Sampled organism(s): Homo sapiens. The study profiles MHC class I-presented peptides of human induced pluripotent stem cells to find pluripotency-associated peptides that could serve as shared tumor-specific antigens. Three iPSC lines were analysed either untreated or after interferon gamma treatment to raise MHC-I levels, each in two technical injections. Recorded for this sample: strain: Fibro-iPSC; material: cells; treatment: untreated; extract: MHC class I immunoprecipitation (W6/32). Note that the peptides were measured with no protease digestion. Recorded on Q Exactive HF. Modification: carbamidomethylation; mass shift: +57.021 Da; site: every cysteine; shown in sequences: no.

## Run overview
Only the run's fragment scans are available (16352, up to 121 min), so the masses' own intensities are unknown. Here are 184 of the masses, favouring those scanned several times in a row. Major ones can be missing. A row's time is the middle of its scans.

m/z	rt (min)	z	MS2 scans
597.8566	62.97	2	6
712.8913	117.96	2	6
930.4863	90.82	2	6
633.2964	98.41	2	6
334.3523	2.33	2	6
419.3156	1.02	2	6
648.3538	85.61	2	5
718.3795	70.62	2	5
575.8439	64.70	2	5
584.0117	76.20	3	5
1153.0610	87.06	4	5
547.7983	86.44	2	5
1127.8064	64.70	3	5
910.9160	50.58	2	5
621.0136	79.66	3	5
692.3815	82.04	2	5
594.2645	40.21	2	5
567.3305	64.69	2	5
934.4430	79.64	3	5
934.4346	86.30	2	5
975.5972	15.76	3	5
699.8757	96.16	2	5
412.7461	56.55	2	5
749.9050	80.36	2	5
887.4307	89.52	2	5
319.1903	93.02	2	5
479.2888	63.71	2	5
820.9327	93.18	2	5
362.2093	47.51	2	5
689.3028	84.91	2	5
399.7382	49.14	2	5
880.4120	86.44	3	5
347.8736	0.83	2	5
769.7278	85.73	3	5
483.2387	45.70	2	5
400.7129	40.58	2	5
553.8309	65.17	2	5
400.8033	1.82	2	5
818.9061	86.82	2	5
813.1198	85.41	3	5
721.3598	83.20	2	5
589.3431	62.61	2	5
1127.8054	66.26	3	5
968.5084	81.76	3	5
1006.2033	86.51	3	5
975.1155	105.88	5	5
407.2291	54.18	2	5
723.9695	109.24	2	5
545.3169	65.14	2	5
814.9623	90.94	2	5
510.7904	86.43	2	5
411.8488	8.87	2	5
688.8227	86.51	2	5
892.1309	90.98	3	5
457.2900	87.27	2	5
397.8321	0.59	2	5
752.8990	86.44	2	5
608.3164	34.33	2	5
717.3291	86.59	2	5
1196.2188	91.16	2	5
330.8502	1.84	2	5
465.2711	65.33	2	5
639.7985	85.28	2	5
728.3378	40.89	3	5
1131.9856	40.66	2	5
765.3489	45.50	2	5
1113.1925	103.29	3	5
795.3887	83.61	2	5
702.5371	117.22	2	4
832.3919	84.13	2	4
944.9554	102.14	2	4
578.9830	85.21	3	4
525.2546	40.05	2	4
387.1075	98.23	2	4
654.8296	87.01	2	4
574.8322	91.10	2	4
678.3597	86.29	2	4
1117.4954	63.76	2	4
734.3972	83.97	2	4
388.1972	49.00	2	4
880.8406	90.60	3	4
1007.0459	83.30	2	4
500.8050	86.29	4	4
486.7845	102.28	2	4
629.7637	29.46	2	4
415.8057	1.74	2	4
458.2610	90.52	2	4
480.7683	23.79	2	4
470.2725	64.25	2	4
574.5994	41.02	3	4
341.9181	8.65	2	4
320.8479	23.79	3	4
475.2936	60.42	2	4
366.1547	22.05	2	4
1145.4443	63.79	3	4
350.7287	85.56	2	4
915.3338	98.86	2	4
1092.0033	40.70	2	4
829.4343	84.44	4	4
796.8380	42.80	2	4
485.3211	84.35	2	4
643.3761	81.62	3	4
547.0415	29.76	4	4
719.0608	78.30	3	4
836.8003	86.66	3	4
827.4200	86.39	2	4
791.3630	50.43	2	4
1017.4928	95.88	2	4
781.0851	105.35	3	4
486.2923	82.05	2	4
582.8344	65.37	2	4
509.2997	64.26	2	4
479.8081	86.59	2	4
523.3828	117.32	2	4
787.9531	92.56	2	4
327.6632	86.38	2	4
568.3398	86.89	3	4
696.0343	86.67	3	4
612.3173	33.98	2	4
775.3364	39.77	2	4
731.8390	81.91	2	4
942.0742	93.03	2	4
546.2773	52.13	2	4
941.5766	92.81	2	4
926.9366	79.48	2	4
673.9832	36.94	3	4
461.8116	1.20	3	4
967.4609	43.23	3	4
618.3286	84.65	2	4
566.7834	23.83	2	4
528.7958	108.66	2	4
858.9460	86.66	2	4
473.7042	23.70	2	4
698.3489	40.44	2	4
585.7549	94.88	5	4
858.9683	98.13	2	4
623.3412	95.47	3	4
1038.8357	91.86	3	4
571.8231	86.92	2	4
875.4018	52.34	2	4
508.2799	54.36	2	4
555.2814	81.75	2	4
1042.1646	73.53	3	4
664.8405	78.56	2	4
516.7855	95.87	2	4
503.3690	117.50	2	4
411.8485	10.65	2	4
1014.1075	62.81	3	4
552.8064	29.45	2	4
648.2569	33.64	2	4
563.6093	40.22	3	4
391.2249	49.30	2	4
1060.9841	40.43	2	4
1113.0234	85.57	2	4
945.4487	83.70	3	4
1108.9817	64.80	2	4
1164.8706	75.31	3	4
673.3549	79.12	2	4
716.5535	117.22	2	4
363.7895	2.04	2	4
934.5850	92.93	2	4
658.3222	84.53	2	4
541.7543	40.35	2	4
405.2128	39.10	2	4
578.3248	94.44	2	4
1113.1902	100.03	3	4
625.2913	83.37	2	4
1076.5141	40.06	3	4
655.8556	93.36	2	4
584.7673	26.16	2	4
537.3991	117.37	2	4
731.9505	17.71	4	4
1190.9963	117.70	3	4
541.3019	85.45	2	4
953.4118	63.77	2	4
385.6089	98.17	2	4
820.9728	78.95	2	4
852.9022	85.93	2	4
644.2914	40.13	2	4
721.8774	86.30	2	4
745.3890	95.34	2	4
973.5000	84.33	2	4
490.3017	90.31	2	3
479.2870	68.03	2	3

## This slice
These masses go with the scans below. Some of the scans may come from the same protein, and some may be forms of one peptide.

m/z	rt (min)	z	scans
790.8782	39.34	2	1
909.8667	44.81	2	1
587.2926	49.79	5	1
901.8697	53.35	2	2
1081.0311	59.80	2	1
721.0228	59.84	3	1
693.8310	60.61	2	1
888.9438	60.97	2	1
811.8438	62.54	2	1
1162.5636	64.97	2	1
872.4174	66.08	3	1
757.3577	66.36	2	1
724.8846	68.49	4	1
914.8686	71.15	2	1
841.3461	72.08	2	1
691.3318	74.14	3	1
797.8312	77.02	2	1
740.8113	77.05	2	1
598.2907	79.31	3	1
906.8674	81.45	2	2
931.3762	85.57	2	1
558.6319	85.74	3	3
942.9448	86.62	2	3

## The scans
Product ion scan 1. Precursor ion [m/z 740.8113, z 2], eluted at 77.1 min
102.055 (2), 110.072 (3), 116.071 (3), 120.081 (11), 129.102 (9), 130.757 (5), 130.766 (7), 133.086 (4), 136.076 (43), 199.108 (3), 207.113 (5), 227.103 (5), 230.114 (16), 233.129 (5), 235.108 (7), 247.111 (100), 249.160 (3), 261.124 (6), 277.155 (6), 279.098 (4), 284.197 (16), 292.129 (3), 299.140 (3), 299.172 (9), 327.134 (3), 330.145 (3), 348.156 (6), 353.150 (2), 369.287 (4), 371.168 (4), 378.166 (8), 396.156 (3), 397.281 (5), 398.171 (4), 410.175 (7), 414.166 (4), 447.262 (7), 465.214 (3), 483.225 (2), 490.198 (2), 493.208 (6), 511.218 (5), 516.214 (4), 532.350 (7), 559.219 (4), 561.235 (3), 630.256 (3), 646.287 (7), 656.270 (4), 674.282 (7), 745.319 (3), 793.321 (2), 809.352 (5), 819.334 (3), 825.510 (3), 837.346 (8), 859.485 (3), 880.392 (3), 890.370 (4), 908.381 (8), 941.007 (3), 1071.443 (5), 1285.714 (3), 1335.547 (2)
Assignment: YAYPYSYYYPM (prob. 99%)
Peak assignments: Y immonium 136.076, a2 207.113, YP-CO internal 233.129, b2 235.108, y2 247.111, YP internal 261.124, YY-CO internal 299.140, YY internal 327.134, PYS-H2O internal 330.145, PYS internal 348.156, YSY-H2O internal 396.156, b3 398.171, y3 410.175, YSY internal 414.166, YYY internal 490.198, YPYS internal 511.218, PYSYY internal 674.282, b6 745.319, PYSYYY internal 837.346, a7 880.392, b7-H2O 890.370, b7 908.381, b8 1071.443

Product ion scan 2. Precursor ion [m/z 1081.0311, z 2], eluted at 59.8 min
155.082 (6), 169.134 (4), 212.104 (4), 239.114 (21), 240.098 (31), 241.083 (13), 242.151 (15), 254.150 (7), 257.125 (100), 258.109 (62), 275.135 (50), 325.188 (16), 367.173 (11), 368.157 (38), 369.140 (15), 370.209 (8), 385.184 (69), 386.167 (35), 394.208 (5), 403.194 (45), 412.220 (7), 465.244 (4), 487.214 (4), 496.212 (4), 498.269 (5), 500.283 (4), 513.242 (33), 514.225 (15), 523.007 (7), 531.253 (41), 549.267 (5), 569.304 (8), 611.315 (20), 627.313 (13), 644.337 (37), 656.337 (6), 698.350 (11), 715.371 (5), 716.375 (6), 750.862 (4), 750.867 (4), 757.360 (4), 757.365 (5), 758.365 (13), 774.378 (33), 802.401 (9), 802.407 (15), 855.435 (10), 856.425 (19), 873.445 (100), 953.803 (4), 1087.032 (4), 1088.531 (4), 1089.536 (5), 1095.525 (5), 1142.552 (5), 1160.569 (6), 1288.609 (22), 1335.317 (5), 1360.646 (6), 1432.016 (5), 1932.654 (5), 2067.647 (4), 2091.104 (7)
Assignment: GPVASAQYVSQAEASALQQQQ (prob. 99%)
Peak assignments: b2 155.082, LQ internal 242.151, b3 254.150, y2-H2O 257.125, y2-NH3 258.109, y2 275.135, b4 325.188, LQQ internal 370.209, y3-H2O 385.184, y3-NH3 386.167, b5-H2O 394.208, y3 403.194, b5 412.220, b6-H2O 465.244, LQQQ internal 498.269, y4-H2O 513.242, y4-NH3 514.225, y4 531.253, b7 611.315, y5-NH3 627.313, y5 644.337, y6-NH3 698.350, y6 715.371, b8-NH3 757.360, b8 774.378, y7 802.407, b9-H2O 855.435, b9-NH3 856.425, b9 873.445, b11 1088.531, b11 iso1 1089.536, b12-NH3 1142.552, b13 1288.609

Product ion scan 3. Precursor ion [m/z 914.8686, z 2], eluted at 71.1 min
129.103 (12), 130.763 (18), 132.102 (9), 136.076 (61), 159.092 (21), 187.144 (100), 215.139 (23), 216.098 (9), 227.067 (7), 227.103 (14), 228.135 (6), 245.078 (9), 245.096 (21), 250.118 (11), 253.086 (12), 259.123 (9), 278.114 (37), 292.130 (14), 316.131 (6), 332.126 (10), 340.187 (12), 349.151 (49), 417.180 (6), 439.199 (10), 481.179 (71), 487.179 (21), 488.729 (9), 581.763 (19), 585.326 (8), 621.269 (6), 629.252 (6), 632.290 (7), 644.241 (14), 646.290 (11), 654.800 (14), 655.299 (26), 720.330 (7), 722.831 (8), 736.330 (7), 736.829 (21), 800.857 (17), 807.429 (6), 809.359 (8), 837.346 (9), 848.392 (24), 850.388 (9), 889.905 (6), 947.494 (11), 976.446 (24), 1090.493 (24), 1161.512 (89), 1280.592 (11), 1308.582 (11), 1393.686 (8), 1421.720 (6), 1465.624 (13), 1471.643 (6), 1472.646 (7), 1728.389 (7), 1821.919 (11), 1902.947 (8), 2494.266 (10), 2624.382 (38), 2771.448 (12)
Assignment: NYAYPYSYYYPMSM[Oxidation] (prob. 65%); NYAYPYSYYYPM[Oxidation]SM (prob. 20%)
The site of the modification is ambiguous.
Peak assignments, assuming the first: Y immonium 136.076, a2 250.118, y2 253.086, b2 278.114, PMS internal 316.131, b3-NH3 332.126, b3 349.151, y4-CH4SO 417.180, y4 481.179, y5 644.241, PYSYYY internal 837.346

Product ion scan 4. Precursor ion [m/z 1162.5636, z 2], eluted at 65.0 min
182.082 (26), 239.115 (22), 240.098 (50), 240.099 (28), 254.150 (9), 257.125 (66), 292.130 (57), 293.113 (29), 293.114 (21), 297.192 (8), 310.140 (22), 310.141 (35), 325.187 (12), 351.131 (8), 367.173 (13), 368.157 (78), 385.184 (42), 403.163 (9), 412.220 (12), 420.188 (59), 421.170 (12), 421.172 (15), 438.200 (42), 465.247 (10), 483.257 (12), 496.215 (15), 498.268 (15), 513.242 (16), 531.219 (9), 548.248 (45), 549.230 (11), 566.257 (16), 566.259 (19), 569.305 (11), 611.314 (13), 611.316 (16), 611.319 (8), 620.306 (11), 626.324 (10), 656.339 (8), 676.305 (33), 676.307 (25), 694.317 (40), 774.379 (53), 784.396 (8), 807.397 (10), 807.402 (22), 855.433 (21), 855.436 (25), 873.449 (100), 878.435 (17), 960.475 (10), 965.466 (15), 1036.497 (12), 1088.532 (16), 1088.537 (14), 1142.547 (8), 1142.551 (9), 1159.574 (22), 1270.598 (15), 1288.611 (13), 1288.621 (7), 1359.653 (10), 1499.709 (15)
Compared with scan 2, the neutral mass is about 163.07 Da heavier. Shared peaks include that scan's b3, b4, b5, b7, b8, b9, b11 and b13. Shifted by that mass: scan 2's y2 to 438.200 (y3 here), y3 to 566.257 (y4 here), y4 to 694.317 (y5 here), y5 to 807.402 (y6 here), y6 to 878.435 (y7 here).
Assignment: GPVASAQYVSQAEASALQQQQY (prob. 99%)
Peak assignments: y1 182.082, b3 254.150, QQ internal 257.125, y2-H2O 292.130, y2-NH3 293.113, a4 297.192, y2 310.140, b4 325.187, QQQ internal 385.184, b5 412.220, y3-H2O 420.188, y3-NH3 421.172, y3 438.200, b6-H2O 465.247, b6 483.257, LQQQ internal 498.268, QQQQ internal 513.242, y4-H2O 548.248, y4-NH3 549.230, y4 566.257, b7 611.314, y5 694.317, b8 774.379, y6 807.402, b9-H2O 855.436, b9 873.449, y7 878.435, b10 960.475, y8 965.466, y9 1036.497, b11 1088.537, b12-NH3 1142.547, b12 1159.574, b13-H2O 1270.598, b13 1288.621, b14 1359.653, b16-H2O 1499.709

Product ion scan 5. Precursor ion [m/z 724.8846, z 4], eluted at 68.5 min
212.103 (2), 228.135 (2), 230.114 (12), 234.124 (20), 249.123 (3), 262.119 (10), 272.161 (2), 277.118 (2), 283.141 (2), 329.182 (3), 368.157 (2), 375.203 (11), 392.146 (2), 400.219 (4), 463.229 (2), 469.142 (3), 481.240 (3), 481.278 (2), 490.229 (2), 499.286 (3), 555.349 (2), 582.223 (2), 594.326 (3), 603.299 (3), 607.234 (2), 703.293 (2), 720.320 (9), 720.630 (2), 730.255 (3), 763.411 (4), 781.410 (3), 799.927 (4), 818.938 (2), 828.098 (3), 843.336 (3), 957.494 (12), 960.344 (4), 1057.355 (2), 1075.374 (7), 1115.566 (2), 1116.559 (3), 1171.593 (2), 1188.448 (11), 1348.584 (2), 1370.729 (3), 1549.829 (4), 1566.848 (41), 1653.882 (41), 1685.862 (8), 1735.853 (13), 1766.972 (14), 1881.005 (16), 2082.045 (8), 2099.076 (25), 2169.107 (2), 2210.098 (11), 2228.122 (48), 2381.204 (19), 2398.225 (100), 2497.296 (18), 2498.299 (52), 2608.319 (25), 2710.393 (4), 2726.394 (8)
Assignment: not identified

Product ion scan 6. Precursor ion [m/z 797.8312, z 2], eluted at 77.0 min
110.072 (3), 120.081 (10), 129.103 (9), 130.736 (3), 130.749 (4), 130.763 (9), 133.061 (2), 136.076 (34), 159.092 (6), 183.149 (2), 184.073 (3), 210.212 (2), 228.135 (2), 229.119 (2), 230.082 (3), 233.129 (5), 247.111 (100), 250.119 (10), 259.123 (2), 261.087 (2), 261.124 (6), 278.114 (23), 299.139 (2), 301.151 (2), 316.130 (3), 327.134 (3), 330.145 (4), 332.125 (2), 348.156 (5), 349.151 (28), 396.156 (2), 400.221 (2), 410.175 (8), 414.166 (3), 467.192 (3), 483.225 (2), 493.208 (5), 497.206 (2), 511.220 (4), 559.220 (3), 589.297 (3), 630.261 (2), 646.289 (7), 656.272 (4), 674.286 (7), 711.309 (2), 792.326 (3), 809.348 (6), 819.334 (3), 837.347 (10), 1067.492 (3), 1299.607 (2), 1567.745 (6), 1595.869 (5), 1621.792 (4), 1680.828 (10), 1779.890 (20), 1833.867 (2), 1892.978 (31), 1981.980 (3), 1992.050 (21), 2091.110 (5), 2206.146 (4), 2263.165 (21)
Relative to scan 1, the neutral mass is about 114.04 Da heavier. Shared peaks include scan 1's y2 and y3. Shifted by that mass: scan 1's b2 to 349.151 (b3 here).
Assignment: NYAYPYSYYYPM (prob. 90%)
Peak assignments: Y immonium 136.076, YP-CO internal 233.129, y2 247.111, a2 250.119, b2-NH3 261.087, YP internal 261.124, b2 278.114, YY-CO internal 299.139, YY internal 327.134, PYS-H2O internal 330.145, b3-NH3 332.125, PYS internal 348.156, b3 349.151, YSY-H2O internal 396.156, y3 410.175, YSY internal 414.166, YPYS internal 511.220, PYSYY internal 674.286, PYSYYY internal 837.347

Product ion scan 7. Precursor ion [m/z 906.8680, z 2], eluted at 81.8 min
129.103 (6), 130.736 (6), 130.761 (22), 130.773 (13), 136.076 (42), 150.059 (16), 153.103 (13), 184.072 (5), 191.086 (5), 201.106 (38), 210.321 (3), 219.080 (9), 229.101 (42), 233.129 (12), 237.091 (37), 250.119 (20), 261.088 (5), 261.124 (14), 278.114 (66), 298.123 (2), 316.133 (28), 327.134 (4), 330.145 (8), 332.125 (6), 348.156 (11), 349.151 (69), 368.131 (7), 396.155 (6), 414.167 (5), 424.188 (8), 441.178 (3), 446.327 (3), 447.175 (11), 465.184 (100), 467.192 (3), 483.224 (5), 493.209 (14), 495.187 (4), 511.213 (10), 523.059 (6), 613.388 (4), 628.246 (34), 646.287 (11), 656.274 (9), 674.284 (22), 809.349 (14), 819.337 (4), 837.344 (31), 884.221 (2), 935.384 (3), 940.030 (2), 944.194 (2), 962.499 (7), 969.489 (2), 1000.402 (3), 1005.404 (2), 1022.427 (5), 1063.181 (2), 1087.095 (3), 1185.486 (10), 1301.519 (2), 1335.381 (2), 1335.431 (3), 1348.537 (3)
Relative to scan 6, the neutral mass is about 218.07 Da heavier. The peaks in common include scan 6's b2 and b3. Moved by the same mass: that scan's y2 to 465.184 (y4 here), y3 to 628.246 (y5 here).
Assignment: NYAYPYSYYYPMSM (prob. 99%)
Peak assignments: Y immonium 136.076, y1 150.059, PM-CO internal 201.106, y2-H2O 219.080, PM internal 229.101, YP-CO internal 233.129, y2 237.091, a2 250.119, b2-NH3 261.088, YP internal 261.124, b2 278.114, PMS-H2O internal 298.123, PMS internal 316.133, YY internal 327.134, PYS-H2O internal 330.145, b3-NH3 332.125, PYS internal 348.156, b3 349.151, y3 368.131, YSY-H2O internal 396.155, YSY internal 414.167, YPY internal 424.188, y4-H2O 447.175, y4 465.184, b4-NH3 495.187, y5 628.246, PYSYY internal 674.284, PYSYYY internal 837.344, b8-NH3 1005.404, b8 1022.427, b9 1185.486, y10 1301.519

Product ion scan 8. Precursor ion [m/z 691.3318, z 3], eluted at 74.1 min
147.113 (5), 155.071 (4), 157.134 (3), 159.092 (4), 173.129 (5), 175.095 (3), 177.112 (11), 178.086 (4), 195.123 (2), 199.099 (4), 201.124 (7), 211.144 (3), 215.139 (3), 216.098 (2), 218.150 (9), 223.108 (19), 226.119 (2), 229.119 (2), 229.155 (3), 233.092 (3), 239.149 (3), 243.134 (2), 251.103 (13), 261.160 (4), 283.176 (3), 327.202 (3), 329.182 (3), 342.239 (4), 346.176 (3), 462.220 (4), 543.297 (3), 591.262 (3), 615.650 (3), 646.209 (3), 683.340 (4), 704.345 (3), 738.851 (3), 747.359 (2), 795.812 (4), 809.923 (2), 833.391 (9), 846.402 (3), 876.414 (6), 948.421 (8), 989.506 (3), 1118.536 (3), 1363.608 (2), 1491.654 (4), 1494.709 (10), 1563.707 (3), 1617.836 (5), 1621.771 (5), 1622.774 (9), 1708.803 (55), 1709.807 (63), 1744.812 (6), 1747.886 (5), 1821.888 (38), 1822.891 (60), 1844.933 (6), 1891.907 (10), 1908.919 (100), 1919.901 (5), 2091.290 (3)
Assignment: YSISQERFLDELEDEAK (prob. 99%)
Peak assignments: y1 147.113, y2-NH3 201.124, EL-CO internal 215.139, SQ internal 216.098, y2 218.150, a2 223.108, LD internal 229.119, b2-H2O 233.092, EL internal 243.134, b2 251.103, FL internal 261.160, y3-H2O 329.182, b3-H2O 346.176, y4 462.220, y5 591.262, y6 704.345, y12-NH3++ 738.851, y12++ 747.359, y7 833.391, y8 948.421, y13 1621.771, y13 iso1 1622.774, y14 1708.803, y14 iso1 1709.807, y15 1821.888, y15 iso1 1822.891, y16-NH3 1891.907, y16 1908.919

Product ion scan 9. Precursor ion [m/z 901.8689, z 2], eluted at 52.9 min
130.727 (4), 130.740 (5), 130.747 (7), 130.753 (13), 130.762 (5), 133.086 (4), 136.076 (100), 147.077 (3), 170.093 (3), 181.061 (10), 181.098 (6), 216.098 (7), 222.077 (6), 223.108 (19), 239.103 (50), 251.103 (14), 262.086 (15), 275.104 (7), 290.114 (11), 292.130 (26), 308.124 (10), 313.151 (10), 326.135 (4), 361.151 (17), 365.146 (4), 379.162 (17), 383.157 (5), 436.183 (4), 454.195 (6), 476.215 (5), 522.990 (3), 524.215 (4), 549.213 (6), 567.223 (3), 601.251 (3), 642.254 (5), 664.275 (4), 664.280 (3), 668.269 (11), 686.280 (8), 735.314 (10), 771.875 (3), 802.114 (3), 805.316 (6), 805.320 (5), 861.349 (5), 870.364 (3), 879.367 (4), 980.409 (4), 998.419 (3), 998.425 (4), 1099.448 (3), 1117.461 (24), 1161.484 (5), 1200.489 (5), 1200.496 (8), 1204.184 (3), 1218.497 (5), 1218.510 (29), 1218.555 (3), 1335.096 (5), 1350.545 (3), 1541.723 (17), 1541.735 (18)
Assignment: YQSYGSPSQYGMAGSYG (prob. 99%)
Peak assignments: Y immonium 136.076, QS internal 216.098, SY-CO internal 223.108, y2 239.103, SY internal 251.103, b2-NH3 275.104, b2 292.130, y3-H2O 308.124, PSQ internal 313.151, y3 326.135, b3-H2O 361.151, y4-H2O 365.146, b3 379.162, y4 383.157, y5-H2O 436.183, y5 454.195, PSQY internal 476.215, b4-H2O 524.215, y6-H2O 567.223, y7 642.254, PSQYGM internal 664.275, b6-H2O 668.269, b6 686.280, y8 805.320, b8 870.364, b9-H2O 980.409, b9 998.419, y11-H2O 1099.448, y11 1117.461, b10 1161.484, b11-H2O 1200.496, b11 1218.510

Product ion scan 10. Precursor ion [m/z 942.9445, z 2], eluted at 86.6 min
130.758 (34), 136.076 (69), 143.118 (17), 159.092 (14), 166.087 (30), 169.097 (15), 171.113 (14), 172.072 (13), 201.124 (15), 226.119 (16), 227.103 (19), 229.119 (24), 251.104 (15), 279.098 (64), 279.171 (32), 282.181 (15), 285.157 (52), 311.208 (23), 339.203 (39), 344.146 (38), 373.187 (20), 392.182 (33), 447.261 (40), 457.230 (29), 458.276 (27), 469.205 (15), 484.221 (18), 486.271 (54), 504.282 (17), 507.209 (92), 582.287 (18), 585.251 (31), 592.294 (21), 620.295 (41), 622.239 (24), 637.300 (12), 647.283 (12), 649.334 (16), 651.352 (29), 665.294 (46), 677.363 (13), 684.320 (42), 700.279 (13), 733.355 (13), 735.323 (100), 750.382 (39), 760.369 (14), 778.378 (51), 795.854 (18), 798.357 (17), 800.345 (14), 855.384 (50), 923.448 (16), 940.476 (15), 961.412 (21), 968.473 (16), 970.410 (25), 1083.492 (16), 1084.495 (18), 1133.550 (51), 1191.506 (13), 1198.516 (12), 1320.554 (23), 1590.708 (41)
Assignment: none found

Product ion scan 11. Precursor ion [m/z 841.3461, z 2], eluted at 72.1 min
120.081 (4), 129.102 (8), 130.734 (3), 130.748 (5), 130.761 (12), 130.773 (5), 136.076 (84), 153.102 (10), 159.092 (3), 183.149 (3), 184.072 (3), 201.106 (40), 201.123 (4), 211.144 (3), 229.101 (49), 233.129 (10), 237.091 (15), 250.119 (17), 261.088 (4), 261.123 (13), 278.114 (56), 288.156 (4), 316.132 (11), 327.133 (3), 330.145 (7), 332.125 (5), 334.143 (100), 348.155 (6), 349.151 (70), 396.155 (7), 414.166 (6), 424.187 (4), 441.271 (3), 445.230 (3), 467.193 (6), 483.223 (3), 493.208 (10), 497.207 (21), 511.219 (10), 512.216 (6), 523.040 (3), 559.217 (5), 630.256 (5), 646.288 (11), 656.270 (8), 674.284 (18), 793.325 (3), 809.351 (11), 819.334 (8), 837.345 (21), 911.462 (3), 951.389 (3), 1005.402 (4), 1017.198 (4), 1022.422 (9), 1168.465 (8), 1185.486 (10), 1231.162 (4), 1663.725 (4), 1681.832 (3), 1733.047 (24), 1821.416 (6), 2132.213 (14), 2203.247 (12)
Compared with scan 6, the neutral mass is about 87.03 Da heavier. The peaks in common include that scan's b2 and b3. Shifted by that mass: scan 6's y2 to 334.143 (y3 here), y3 to 497.207 (y4 here).
Assignment: NYAYPYSYYYPMS (prob. 99%)
Peak assignments: Y immonium 136.076, PM-CO internal 201.106, PM internal 229.101, YP-CO internal 233.129, y2 237.091, a2 250.119, b2-NH3 261.088, YP internal 261.123, b2 278.114, y3-H2O 316.132, YY internal 327.133, PYS-H2O internal 330.145, b3-NH3 332.125, y3 334.143, PYS internal 348.155, b3 349.151, YSY-H2O internal 396.155, YSY internal 414.166, YPY internal 424.187, y4 497.207, YPYS internal 511.219, b4 512.216, PYSYY internal 674.284, PYSYYY internal 837.345, b8-NH3 1005.402, b8 1022.422, b9-NH3 1168.465, b9 1185.486

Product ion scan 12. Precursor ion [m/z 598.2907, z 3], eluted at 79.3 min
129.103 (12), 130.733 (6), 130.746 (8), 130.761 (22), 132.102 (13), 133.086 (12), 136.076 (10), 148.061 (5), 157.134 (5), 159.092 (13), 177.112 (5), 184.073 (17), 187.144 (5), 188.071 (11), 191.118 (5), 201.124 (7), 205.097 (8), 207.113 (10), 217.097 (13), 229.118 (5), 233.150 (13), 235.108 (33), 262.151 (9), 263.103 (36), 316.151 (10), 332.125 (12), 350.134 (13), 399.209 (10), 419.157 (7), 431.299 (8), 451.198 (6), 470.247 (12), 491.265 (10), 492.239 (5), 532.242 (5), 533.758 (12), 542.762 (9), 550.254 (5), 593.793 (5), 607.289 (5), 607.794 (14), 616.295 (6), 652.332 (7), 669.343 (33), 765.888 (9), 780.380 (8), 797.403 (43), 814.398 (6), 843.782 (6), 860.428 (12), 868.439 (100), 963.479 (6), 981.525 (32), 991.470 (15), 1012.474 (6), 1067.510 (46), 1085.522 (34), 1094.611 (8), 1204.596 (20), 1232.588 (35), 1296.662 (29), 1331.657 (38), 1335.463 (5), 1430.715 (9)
Assignment: FDSFSDLLAQAQAHSR (prob. 99%)
Peak assignments: DL-CO internal 201.124, DL internal 229.118, a2 235.108, y2 262.151, b2 263.103, SDL internal 316.151, b3-H2O 332.125, b3 350.134, y3 399.209, y4 470.247, y9++ 491.265, y6 669.343, y14++ 765.888, y7-NH3 780.380, y7 797.403, y15-H2O++ 814.398, y8 868.439, y9 981.525, y10 1094.611, y12 1296.662

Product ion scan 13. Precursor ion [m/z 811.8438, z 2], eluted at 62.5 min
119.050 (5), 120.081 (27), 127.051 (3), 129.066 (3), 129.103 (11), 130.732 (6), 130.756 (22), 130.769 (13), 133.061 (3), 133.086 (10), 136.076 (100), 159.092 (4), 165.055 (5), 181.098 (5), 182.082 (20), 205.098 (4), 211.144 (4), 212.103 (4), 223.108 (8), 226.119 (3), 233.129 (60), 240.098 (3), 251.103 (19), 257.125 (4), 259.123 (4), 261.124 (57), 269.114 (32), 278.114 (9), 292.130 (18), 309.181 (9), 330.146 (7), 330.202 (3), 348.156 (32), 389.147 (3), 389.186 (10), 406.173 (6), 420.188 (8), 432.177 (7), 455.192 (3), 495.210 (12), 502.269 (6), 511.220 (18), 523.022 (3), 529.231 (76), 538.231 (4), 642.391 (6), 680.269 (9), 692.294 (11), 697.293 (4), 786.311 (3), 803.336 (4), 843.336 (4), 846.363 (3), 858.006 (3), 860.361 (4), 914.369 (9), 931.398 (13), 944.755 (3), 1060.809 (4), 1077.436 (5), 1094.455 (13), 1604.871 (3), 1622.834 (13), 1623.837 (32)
Assignment: YQQYNYAYPYSY (prob. 99%)
Peak assignments: Y immonium 136.076, y1 182.082, YP-CO internal 233.129, y2-H2O 251.103, QQ internal 257.125, YP internal 261.124, y2 269.114, YN internal 278.114, b2 292.130, PYS-H2O internal 330.146, PYS internal 348.156, QYN internal 406.173, b3 420.188, y3 432.177, y4-H2O 511.220, y4 529.231, b5-NH3 680.269, y5 692.294, b5 697.293, precursor-NH3++ 803.336, b6-NH3 843.336, b6 860.361, b7-NH3 914.369, b7 931.398, b8-NH3 1077.436, b8 1094.455

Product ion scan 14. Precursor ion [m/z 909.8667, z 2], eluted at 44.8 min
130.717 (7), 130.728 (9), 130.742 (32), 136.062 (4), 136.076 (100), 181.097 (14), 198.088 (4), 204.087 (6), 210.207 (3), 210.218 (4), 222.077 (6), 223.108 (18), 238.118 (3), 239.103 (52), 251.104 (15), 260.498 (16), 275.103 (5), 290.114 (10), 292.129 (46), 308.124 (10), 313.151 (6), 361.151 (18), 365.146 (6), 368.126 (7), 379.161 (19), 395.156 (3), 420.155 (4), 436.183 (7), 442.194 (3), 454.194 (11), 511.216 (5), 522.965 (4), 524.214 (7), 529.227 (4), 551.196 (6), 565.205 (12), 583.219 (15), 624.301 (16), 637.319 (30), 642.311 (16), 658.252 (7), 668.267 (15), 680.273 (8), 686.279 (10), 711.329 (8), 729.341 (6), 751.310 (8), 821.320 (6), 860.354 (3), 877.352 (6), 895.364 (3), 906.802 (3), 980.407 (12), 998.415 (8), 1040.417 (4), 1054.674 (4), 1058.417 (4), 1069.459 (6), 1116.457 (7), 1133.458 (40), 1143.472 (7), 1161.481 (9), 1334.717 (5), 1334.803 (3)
Against scan 9, the neutral mass is about 16.00 Da heavier. The peaks in common include that scan's b2, b3, b6, b9, b10, y2 and y5. Shifted by that mass: that scan's y7 to 658.252, y8 to 821.320, y11 to 1133.458.
Assignment: YQSYGSPSQYGM[Oxidation]AGSYG (prob. 90%)
Peak assignments: Y immonium 136.076, SY-CO internal 223.108, y2 239.103, SY internal 251.104, b2-NH3 275.103, b2 292.129, y3-H2O 308.124, PSQ internal 313.151, b3-H2O 361.151, y4-H2O 365.146, YGM[Oxidation] internal 368.126, b3 379.161, SYGS internal 395.156, y5-H2O 436.183, y5 454.194, b4-H2O 524.214, y6-H2O 583.219, y7 658.252, b6-H2O 668.267, PSQYGM[Oxidation] internal 680.273, b6 686.279, y8 821.320, b9-H2O 980.407, b9 998.415, y11-CH4SO 1069.459, y11 1133.458, b10-H2O 1143.472, b10 1161.481

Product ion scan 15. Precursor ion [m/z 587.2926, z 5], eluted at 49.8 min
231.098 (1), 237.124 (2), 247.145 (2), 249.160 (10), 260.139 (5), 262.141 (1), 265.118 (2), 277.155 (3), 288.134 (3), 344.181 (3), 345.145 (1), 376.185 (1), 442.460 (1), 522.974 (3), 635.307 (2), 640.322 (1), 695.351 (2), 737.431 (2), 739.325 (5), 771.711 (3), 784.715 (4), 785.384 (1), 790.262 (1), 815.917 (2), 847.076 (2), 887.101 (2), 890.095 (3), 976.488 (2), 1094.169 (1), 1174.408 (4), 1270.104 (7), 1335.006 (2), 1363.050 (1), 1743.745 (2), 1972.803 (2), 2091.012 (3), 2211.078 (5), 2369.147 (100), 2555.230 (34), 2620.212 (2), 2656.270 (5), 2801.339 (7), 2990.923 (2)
Assignment: IYTWGTEEFERSKRKNPAAYENDK (prob. 90%)
Peak assignments: TE internal 231.098, YT-CO internal 237.124, a2 249.160, TW-CO internal 260.139, y2 262.141, YT internal 265.118, b2 277.155, TW internal 288.134, y3 376.185, y6 739.325, y18 2211.078, y20 2369.147, y21 2555.230, y22 2656.270, y23-H2O 2801.339

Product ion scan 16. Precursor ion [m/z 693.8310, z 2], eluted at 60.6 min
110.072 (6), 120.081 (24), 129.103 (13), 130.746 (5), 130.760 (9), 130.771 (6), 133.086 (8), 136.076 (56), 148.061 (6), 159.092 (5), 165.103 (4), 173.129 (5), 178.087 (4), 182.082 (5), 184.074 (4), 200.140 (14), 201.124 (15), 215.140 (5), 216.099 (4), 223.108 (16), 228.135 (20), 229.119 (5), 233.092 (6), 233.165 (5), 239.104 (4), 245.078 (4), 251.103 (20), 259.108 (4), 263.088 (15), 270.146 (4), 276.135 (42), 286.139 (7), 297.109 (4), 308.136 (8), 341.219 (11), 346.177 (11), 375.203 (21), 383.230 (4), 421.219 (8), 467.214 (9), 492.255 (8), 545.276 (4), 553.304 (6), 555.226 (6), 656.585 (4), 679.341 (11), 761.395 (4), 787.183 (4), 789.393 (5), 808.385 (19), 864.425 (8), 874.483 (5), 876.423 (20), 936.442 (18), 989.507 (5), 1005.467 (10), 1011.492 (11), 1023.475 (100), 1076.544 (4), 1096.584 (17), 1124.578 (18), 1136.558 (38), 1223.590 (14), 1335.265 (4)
Compared with scan 8, the neutral mass is about 685.33 Da lighter. Recurring here: scan 8's b2. Shifted by that mass: that scan's y7 to 148.061 (y1 here), y8 to 263.088 (y2 here), y13 to 936.442 (y7 here), y14 to 1023.475 (y8 here), y15 to 1136.558 (y9 here).
Assignment: YSISQERFLDE (prob. 99%)
Peak assignments: F immonium 120.081, Y immonium 136.076, y1 148.061, SI-CO internal 173.129, SI internal 201.124, SQ internal 216.099, a2 223.108, LD internal 229.119, b2-H2O 233.092, y2-H2O 245.078, b2 251.103, y2 263.088, b3-H2O 346.177, y5 679.341, y6 808.385, b7 864.425, y7 936.442, y8-H2O 1005.467, b8 1011.492, y8 1023.475, a9 1096.584, b9 1124.578, y9 1136.558, y10 1223.590

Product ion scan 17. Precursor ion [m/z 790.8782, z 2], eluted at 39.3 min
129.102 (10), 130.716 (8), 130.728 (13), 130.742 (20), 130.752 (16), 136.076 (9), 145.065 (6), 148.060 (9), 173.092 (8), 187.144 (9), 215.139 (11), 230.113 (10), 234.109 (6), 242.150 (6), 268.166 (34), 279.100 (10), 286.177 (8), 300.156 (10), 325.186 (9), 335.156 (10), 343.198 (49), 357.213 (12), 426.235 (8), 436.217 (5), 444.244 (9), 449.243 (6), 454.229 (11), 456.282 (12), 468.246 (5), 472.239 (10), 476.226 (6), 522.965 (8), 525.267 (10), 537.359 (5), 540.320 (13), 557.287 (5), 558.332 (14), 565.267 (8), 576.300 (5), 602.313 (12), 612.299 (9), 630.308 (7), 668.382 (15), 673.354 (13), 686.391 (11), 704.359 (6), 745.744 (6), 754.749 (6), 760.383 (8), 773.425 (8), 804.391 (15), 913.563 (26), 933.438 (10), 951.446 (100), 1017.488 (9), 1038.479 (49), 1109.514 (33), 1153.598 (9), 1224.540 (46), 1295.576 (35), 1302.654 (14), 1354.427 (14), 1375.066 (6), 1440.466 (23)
Assignment: ATIADASPTSTSKAME (prob. 99%)
Peak assignments: y1 148.060, b2 173.092, TI-CO internal 187.144, TI internal 215.139, b3-H2O 268.166, y2 279.100, b3 286.177, IAD internal 300.156, b4 357.213, a5 444.244, b5-H2O 454.229, b5 472.239, y9++ 476.226, b6-H2O 525.267, y5 565.267, a7 602.313, b7-H2O 612.299, b7 630.308, y9-H2O 933.438, y9 951.446, y10 1038.479, y11 1109.514, y12 1224.540, y13 1295.576, b14 1302.654

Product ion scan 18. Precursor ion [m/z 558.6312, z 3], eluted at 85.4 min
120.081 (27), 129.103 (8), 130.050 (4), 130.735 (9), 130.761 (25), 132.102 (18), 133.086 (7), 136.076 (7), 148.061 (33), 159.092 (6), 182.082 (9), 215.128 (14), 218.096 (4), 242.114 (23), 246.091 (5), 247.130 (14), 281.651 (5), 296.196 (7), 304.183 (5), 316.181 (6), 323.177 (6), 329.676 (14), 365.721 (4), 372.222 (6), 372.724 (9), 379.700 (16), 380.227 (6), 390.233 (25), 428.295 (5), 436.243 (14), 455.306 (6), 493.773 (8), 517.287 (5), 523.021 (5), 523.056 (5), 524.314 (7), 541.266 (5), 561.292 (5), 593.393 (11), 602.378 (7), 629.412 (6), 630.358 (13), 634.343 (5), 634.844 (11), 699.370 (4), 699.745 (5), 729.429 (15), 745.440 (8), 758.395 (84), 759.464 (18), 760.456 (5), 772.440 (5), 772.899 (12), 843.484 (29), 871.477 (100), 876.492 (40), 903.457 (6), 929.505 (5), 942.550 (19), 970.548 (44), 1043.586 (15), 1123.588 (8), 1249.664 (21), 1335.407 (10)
Assignment: unknown

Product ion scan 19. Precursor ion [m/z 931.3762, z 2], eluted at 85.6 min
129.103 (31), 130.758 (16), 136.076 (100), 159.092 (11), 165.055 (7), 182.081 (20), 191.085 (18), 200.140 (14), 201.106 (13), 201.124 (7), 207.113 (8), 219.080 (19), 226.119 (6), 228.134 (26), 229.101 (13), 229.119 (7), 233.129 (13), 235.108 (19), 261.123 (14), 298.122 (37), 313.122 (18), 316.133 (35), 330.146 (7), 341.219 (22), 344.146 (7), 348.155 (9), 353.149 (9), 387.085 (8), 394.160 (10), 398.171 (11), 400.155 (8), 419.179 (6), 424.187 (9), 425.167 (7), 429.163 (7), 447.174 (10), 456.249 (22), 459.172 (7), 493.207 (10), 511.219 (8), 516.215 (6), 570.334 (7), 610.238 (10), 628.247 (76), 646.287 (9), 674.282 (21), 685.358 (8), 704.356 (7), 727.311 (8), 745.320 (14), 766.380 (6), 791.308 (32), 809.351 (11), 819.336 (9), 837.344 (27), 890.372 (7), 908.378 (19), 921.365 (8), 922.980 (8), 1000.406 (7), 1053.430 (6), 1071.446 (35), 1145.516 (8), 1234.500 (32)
Compared with scan 1, this peptide measures about 381.13 Da heavier. Shared peaks include that scan's b2, b3, b6, b7 and b8. Shifted by that mass: that scan's y2 to 628.247 (y5 here), y3 to 791.308 (y6 here).
Assignment: YAYPYSYYYPMSMY (prob. 99%)
Peak assignments: Y immonium 136.076, y1 182.081, MS-CO internal 191.085, PM-CO internal 201.106, a2 207.113, MS internal 219.080, PM internal 229.101, YP-CO internal 233.129, b2 235.108, YP internal 261.123, PMS-H2O internal 298.122, y2 313.122, PMS internal 316.133, PYS-H2O internal 330.146, PYS internal 348.155, b3 398.171, y3 400.155, YPY internal 424.187, PMSM internal 447.174, YPYS internal 511.219, y5-H2O 610.238, y5 628.247, PYSYY internal 674.282, b6-H2O 727.311, b6 745.320, y6 791.308, PYSYYY internal 837.344, b7-H2O 890.372, b7 908.378, b8-H2O 1053.430, b8 1071.446, b9 1234.500

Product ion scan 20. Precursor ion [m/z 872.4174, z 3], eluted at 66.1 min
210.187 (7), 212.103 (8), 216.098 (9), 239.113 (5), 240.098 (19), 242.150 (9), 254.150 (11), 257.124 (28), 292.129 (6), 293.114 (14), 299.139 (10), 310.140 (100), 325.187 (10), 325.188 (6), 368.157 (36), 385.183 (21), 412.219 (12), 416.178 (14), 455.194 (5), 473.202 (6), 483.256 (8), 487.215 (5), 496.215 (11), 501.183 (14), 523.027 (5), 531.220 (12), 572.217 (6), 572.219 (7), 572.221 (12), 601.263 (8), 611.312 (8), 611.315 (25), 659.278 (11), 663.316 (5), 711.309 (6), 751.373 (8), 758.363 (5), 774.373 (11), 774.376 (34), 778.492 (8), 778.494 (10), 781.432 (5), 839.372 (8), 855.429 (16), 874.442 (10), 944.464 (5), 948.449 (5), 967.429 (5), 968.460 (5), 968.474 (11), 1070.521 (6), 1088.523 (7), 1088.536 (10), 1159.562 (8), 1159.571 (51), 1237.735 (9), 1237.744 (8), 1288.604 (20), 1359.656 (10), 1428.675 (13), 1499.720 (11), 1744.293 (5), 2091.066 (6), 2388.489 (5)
Compared with scan 4, the neutral mass is about 291.12 Da heavier. The peaks in common include scan 4's b4, b5, b6, b7, b8, b11, b12 and b14. Shifted by that mass: that scan's y1 to 473.202 (y3 here), y2 to 601.263 (y4 here).
Assignment: GPVASAQYVSQAEASALQQQQYYQ (prob. 99%)
Peak assignments: SQ internal 216.098, LQ internal 242.150, b3 254.150, QQ internal 257.124, y2-H2O 292.129, y2-NH3 293.114, y2 310.140, b4 325.187, QQQ internal 385.183, b5 412.219, SQAE internal 416.178, y3-H2O 455.194, y3 473.202, b6 483.256, y4 601.263, b7 611.315, b8 774.376, b9-H2O 855.429, b11-H2O 1070.521, b11 1088.536, b12 1159.571, b14 1359.656, b15-H2O 1428.675, b16-H2O 1499.720

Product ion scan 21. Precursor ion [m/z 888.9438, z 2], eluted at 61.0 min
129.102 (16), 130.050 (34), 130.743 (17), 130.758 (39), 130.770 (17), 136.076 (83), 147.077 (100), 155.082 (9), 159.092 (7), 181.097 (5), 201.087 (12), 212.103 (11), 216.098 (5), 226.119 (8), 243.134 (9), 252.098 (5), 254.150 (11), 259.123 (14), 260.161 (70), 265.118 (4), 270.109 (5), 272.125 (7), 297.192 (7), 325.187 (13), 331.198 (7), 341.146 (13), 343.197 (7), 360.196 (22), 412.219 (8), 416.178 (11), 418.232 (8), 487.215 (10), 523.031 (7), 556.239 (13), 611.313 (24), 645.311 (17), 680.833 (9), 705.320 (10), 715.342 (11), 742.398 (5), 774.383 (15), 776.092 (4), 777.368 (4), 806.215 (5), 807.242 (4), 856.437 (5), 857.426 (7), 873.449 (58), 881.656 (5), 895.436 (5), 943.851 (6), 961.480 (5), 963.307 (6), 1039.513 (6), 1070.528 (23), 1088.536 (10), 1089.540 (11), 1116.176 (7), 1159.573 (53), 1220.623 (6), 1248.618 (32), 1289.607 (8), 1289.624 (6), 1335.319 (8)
Compared with scan 2, the neutral mass is about 384.17 Da lighter. Recurring here: scan 2's b2, b3, b4, b5, b7, b8, b9 and b11. Moved by the same mass: scan 2's y4 to 147.077 (y1 here), y5 to 260.161 (y2 here), y6 to 331.198 (y3 here), y7 to 418.232 (y4 here).
Assignment: GPVASAQYVSQAEASALQ (prob. 99%)
Peak assignments: y1-NH3 130.050, Y immonium 136.076, y1 147.077, b2 155.082, AE internal 201.087, SQ internal 216.098, y2-NH3 243.134, b3 254.150, y2 260.161, AEA internal 272.125, a4 297.192, b4 325.187, y3 331.198, ASAL internal 343.197, b5 412.219, SQAE internal 416.178, y4 418.232, b7 611.313, b8 774.383, b9 873.449, b11-H2O 1070.528, b11 1088.536, b11 iso1 1089.540, b12 1159.573

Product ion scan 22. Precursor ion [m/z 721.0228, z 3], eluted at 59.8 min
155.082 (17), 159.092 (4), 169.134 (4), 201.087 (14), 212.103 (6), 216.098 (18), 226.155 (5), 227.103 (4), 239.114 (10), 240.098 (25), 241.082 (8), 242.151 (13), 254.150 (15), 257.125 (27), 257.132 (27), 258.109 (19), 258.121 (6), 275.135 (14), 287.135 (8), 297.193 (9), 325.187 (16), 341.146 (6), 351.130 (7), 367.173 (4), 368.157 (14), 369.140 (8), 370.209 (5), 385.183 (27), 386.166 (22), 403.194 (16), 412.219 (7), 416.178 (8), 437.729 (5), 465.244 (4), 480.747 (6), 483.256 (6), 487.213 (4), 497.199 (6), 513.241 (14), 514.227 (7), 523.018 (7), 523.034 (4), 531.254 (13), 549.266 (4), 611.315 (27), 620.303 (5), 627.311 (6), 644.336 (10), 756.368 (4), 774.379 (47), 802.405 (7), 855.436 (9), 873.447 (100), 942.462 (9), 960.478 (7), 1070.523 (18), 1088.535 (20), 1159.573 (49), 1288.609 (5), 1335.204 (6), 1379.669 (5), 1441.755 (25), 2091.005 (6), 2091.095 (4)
Same neutral mass as scan 2, in a different charge state and at about the same time. Shared peaks include scan 2's b9, b11, b13, y2, y3, y4, y5 and y7.
Assignment: GPVASAQYVSQAEASALQQQQ (prob. 99%)
Peak assignments: b2 155.082, AE internal 201.087, SQ internal 216.098, a3 226.155, LQ internal 242.151, b3 254.150, y2-H2O 257.125, y2-NH3 258.109, y2 275.135, SAQ internal 287.135, a4 297.193, b4 325.187, LQQ internal 370.209, y3-H2O 385.183, y3-NH3 386.166, y3 403.194, b5 412.219, SQAE internal 416.178, b6-H2O 465.244, b6 483.256, y4-H2O 513.241, y4-NH3 514.227, y4 531.254, b7 611.315, y5-NH3 627.311, y5 644.336, b8-H2O 756.368, b8 774.379, y7 802.405, b9-H2O 855.436, b9 873.447, b10-H2O 942.462, b10 960.478, b11-H2O 1070.523, b11 1088.535, b12 1159.573, b13 1288.609

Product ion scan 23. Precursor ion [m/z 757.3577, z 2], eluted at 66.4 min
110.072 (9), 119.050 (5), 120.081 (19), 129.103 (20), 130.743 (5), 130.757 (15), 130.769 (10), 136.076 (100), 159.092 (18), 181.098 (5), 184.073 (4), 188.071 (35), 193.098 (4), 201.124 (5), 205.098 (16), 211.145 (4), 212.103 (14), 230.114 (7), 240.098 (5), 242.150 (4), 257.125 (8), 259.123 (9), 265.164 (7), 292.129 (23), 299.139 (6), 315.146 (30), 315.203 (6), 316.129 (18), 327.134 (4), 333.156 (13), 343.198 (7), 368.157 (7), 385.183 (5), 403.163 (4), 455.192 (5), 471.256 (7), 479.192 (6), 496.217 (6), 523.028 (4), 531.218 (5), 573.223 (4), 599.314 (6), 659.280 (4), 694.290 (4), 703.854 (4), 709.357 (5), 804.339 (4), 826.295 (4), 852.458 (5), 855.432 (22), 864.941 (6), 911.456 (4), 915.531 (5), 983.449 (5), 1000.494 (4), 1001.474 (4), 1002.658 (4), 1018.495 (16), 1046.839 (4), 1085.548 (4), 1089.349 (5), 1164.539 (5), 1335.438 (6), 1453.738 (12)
Assignment: ASALQQQQYYQW (prob. 99%)
Peak assignments: Y immonium 136.076, W immonium 159.092, y1 205.098, b3-H2O 212.103, b3 230.114, LQ internal 242.150, QQ internal 257.125, QY internal 292.129, YY-CO internal 299.139, y2-H2O 315.146, a4 315.203, y2-NH3 316.129, YY internal 327.134, y2 333.156, b4 343.198, QQQ internal 385.183, QYY internal 455.192, b5 471.256, y3-NH3 479.192, y3 496.217, b6 599.314, y4 659.280, b7-H2O 709.357, b8 855.432, b9-H2O 1000.494, b9-NH3 1001.474, b9 1018.495, b10-NH3 1164.539

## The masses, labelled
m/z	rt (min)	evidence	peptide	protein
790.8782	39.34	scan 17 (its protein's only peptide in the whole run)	ATIADASPTSTSKAME	SS18L2 (rests on one peptide)
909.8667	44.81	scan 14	YQSYGSPSQYGM[Oxidation]AGSYG	LENG8
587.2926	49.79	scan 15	IYTWGTEEFERSKRKNPAAYENDK	UQCRQ
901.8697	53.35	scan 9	YQSYGSPSQYGMAGSYG	LENG8
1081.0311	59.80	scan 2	GPVASAQYVSQAEASALQQQQ	LENG8
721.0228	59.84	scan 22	GPVASAQYVSQAEASALQQQQ	LENG8
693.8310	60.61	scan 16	YSISQERFLDE	COA3
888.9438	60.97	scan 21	GPVASAQYVSQAEASALQ	LENG8
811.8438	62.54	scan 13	YQQYNYAYPYSY	LENG8
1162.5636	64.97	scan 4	GPVASAQYVSQAEASALQQQQY	LENG8
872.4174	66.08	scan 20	GPVASAQYVSQAEASALQQQQYYQ	LENG8
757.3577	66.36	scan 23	ASALQQQQYYQW	LENG8
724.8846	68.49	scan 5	not assigned	-
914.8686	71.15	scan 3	NYAYPYSYYYPMSM[Oxidation] (site uncertain)	LENG8
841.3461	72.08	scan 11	NYAYPYSYYYPMS	LENG8
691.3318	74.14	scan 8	YSISQERFLDELEDEAK	COA3
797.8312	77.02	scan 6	NYAYPYSYYYPM	LENG8
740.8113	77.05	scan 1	YAYPYSYYYPM	LENG8
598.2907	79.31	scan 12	FDSFSDLLAQAQAHSR	PRR12
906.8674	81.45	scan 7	NYAYPYSYYYPMSM	LENG8
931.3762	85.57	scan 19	YAYPYSYYYPMSMY	LENG8
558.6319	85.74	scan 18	not assigned	-
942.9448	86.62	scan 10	not assigned	-

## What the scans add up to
- Scans 1, 2, 3, 4, 6, 7, 9, 11, 13, 14, 19, 20, 21, 22 and 23: 12 peptides of Leukocyte receptor cluster member 8 (LENG8, Q96PV6). These scans cover residues 65-124 of its 800 residues.
- Scans 8 and 16: 2 peptides of Cytochrome c oxidase assembly factor 3 homolog, mitochondrial (COA3, Q9Y2R0). These scans cover residues 77-93 of its 106 residues.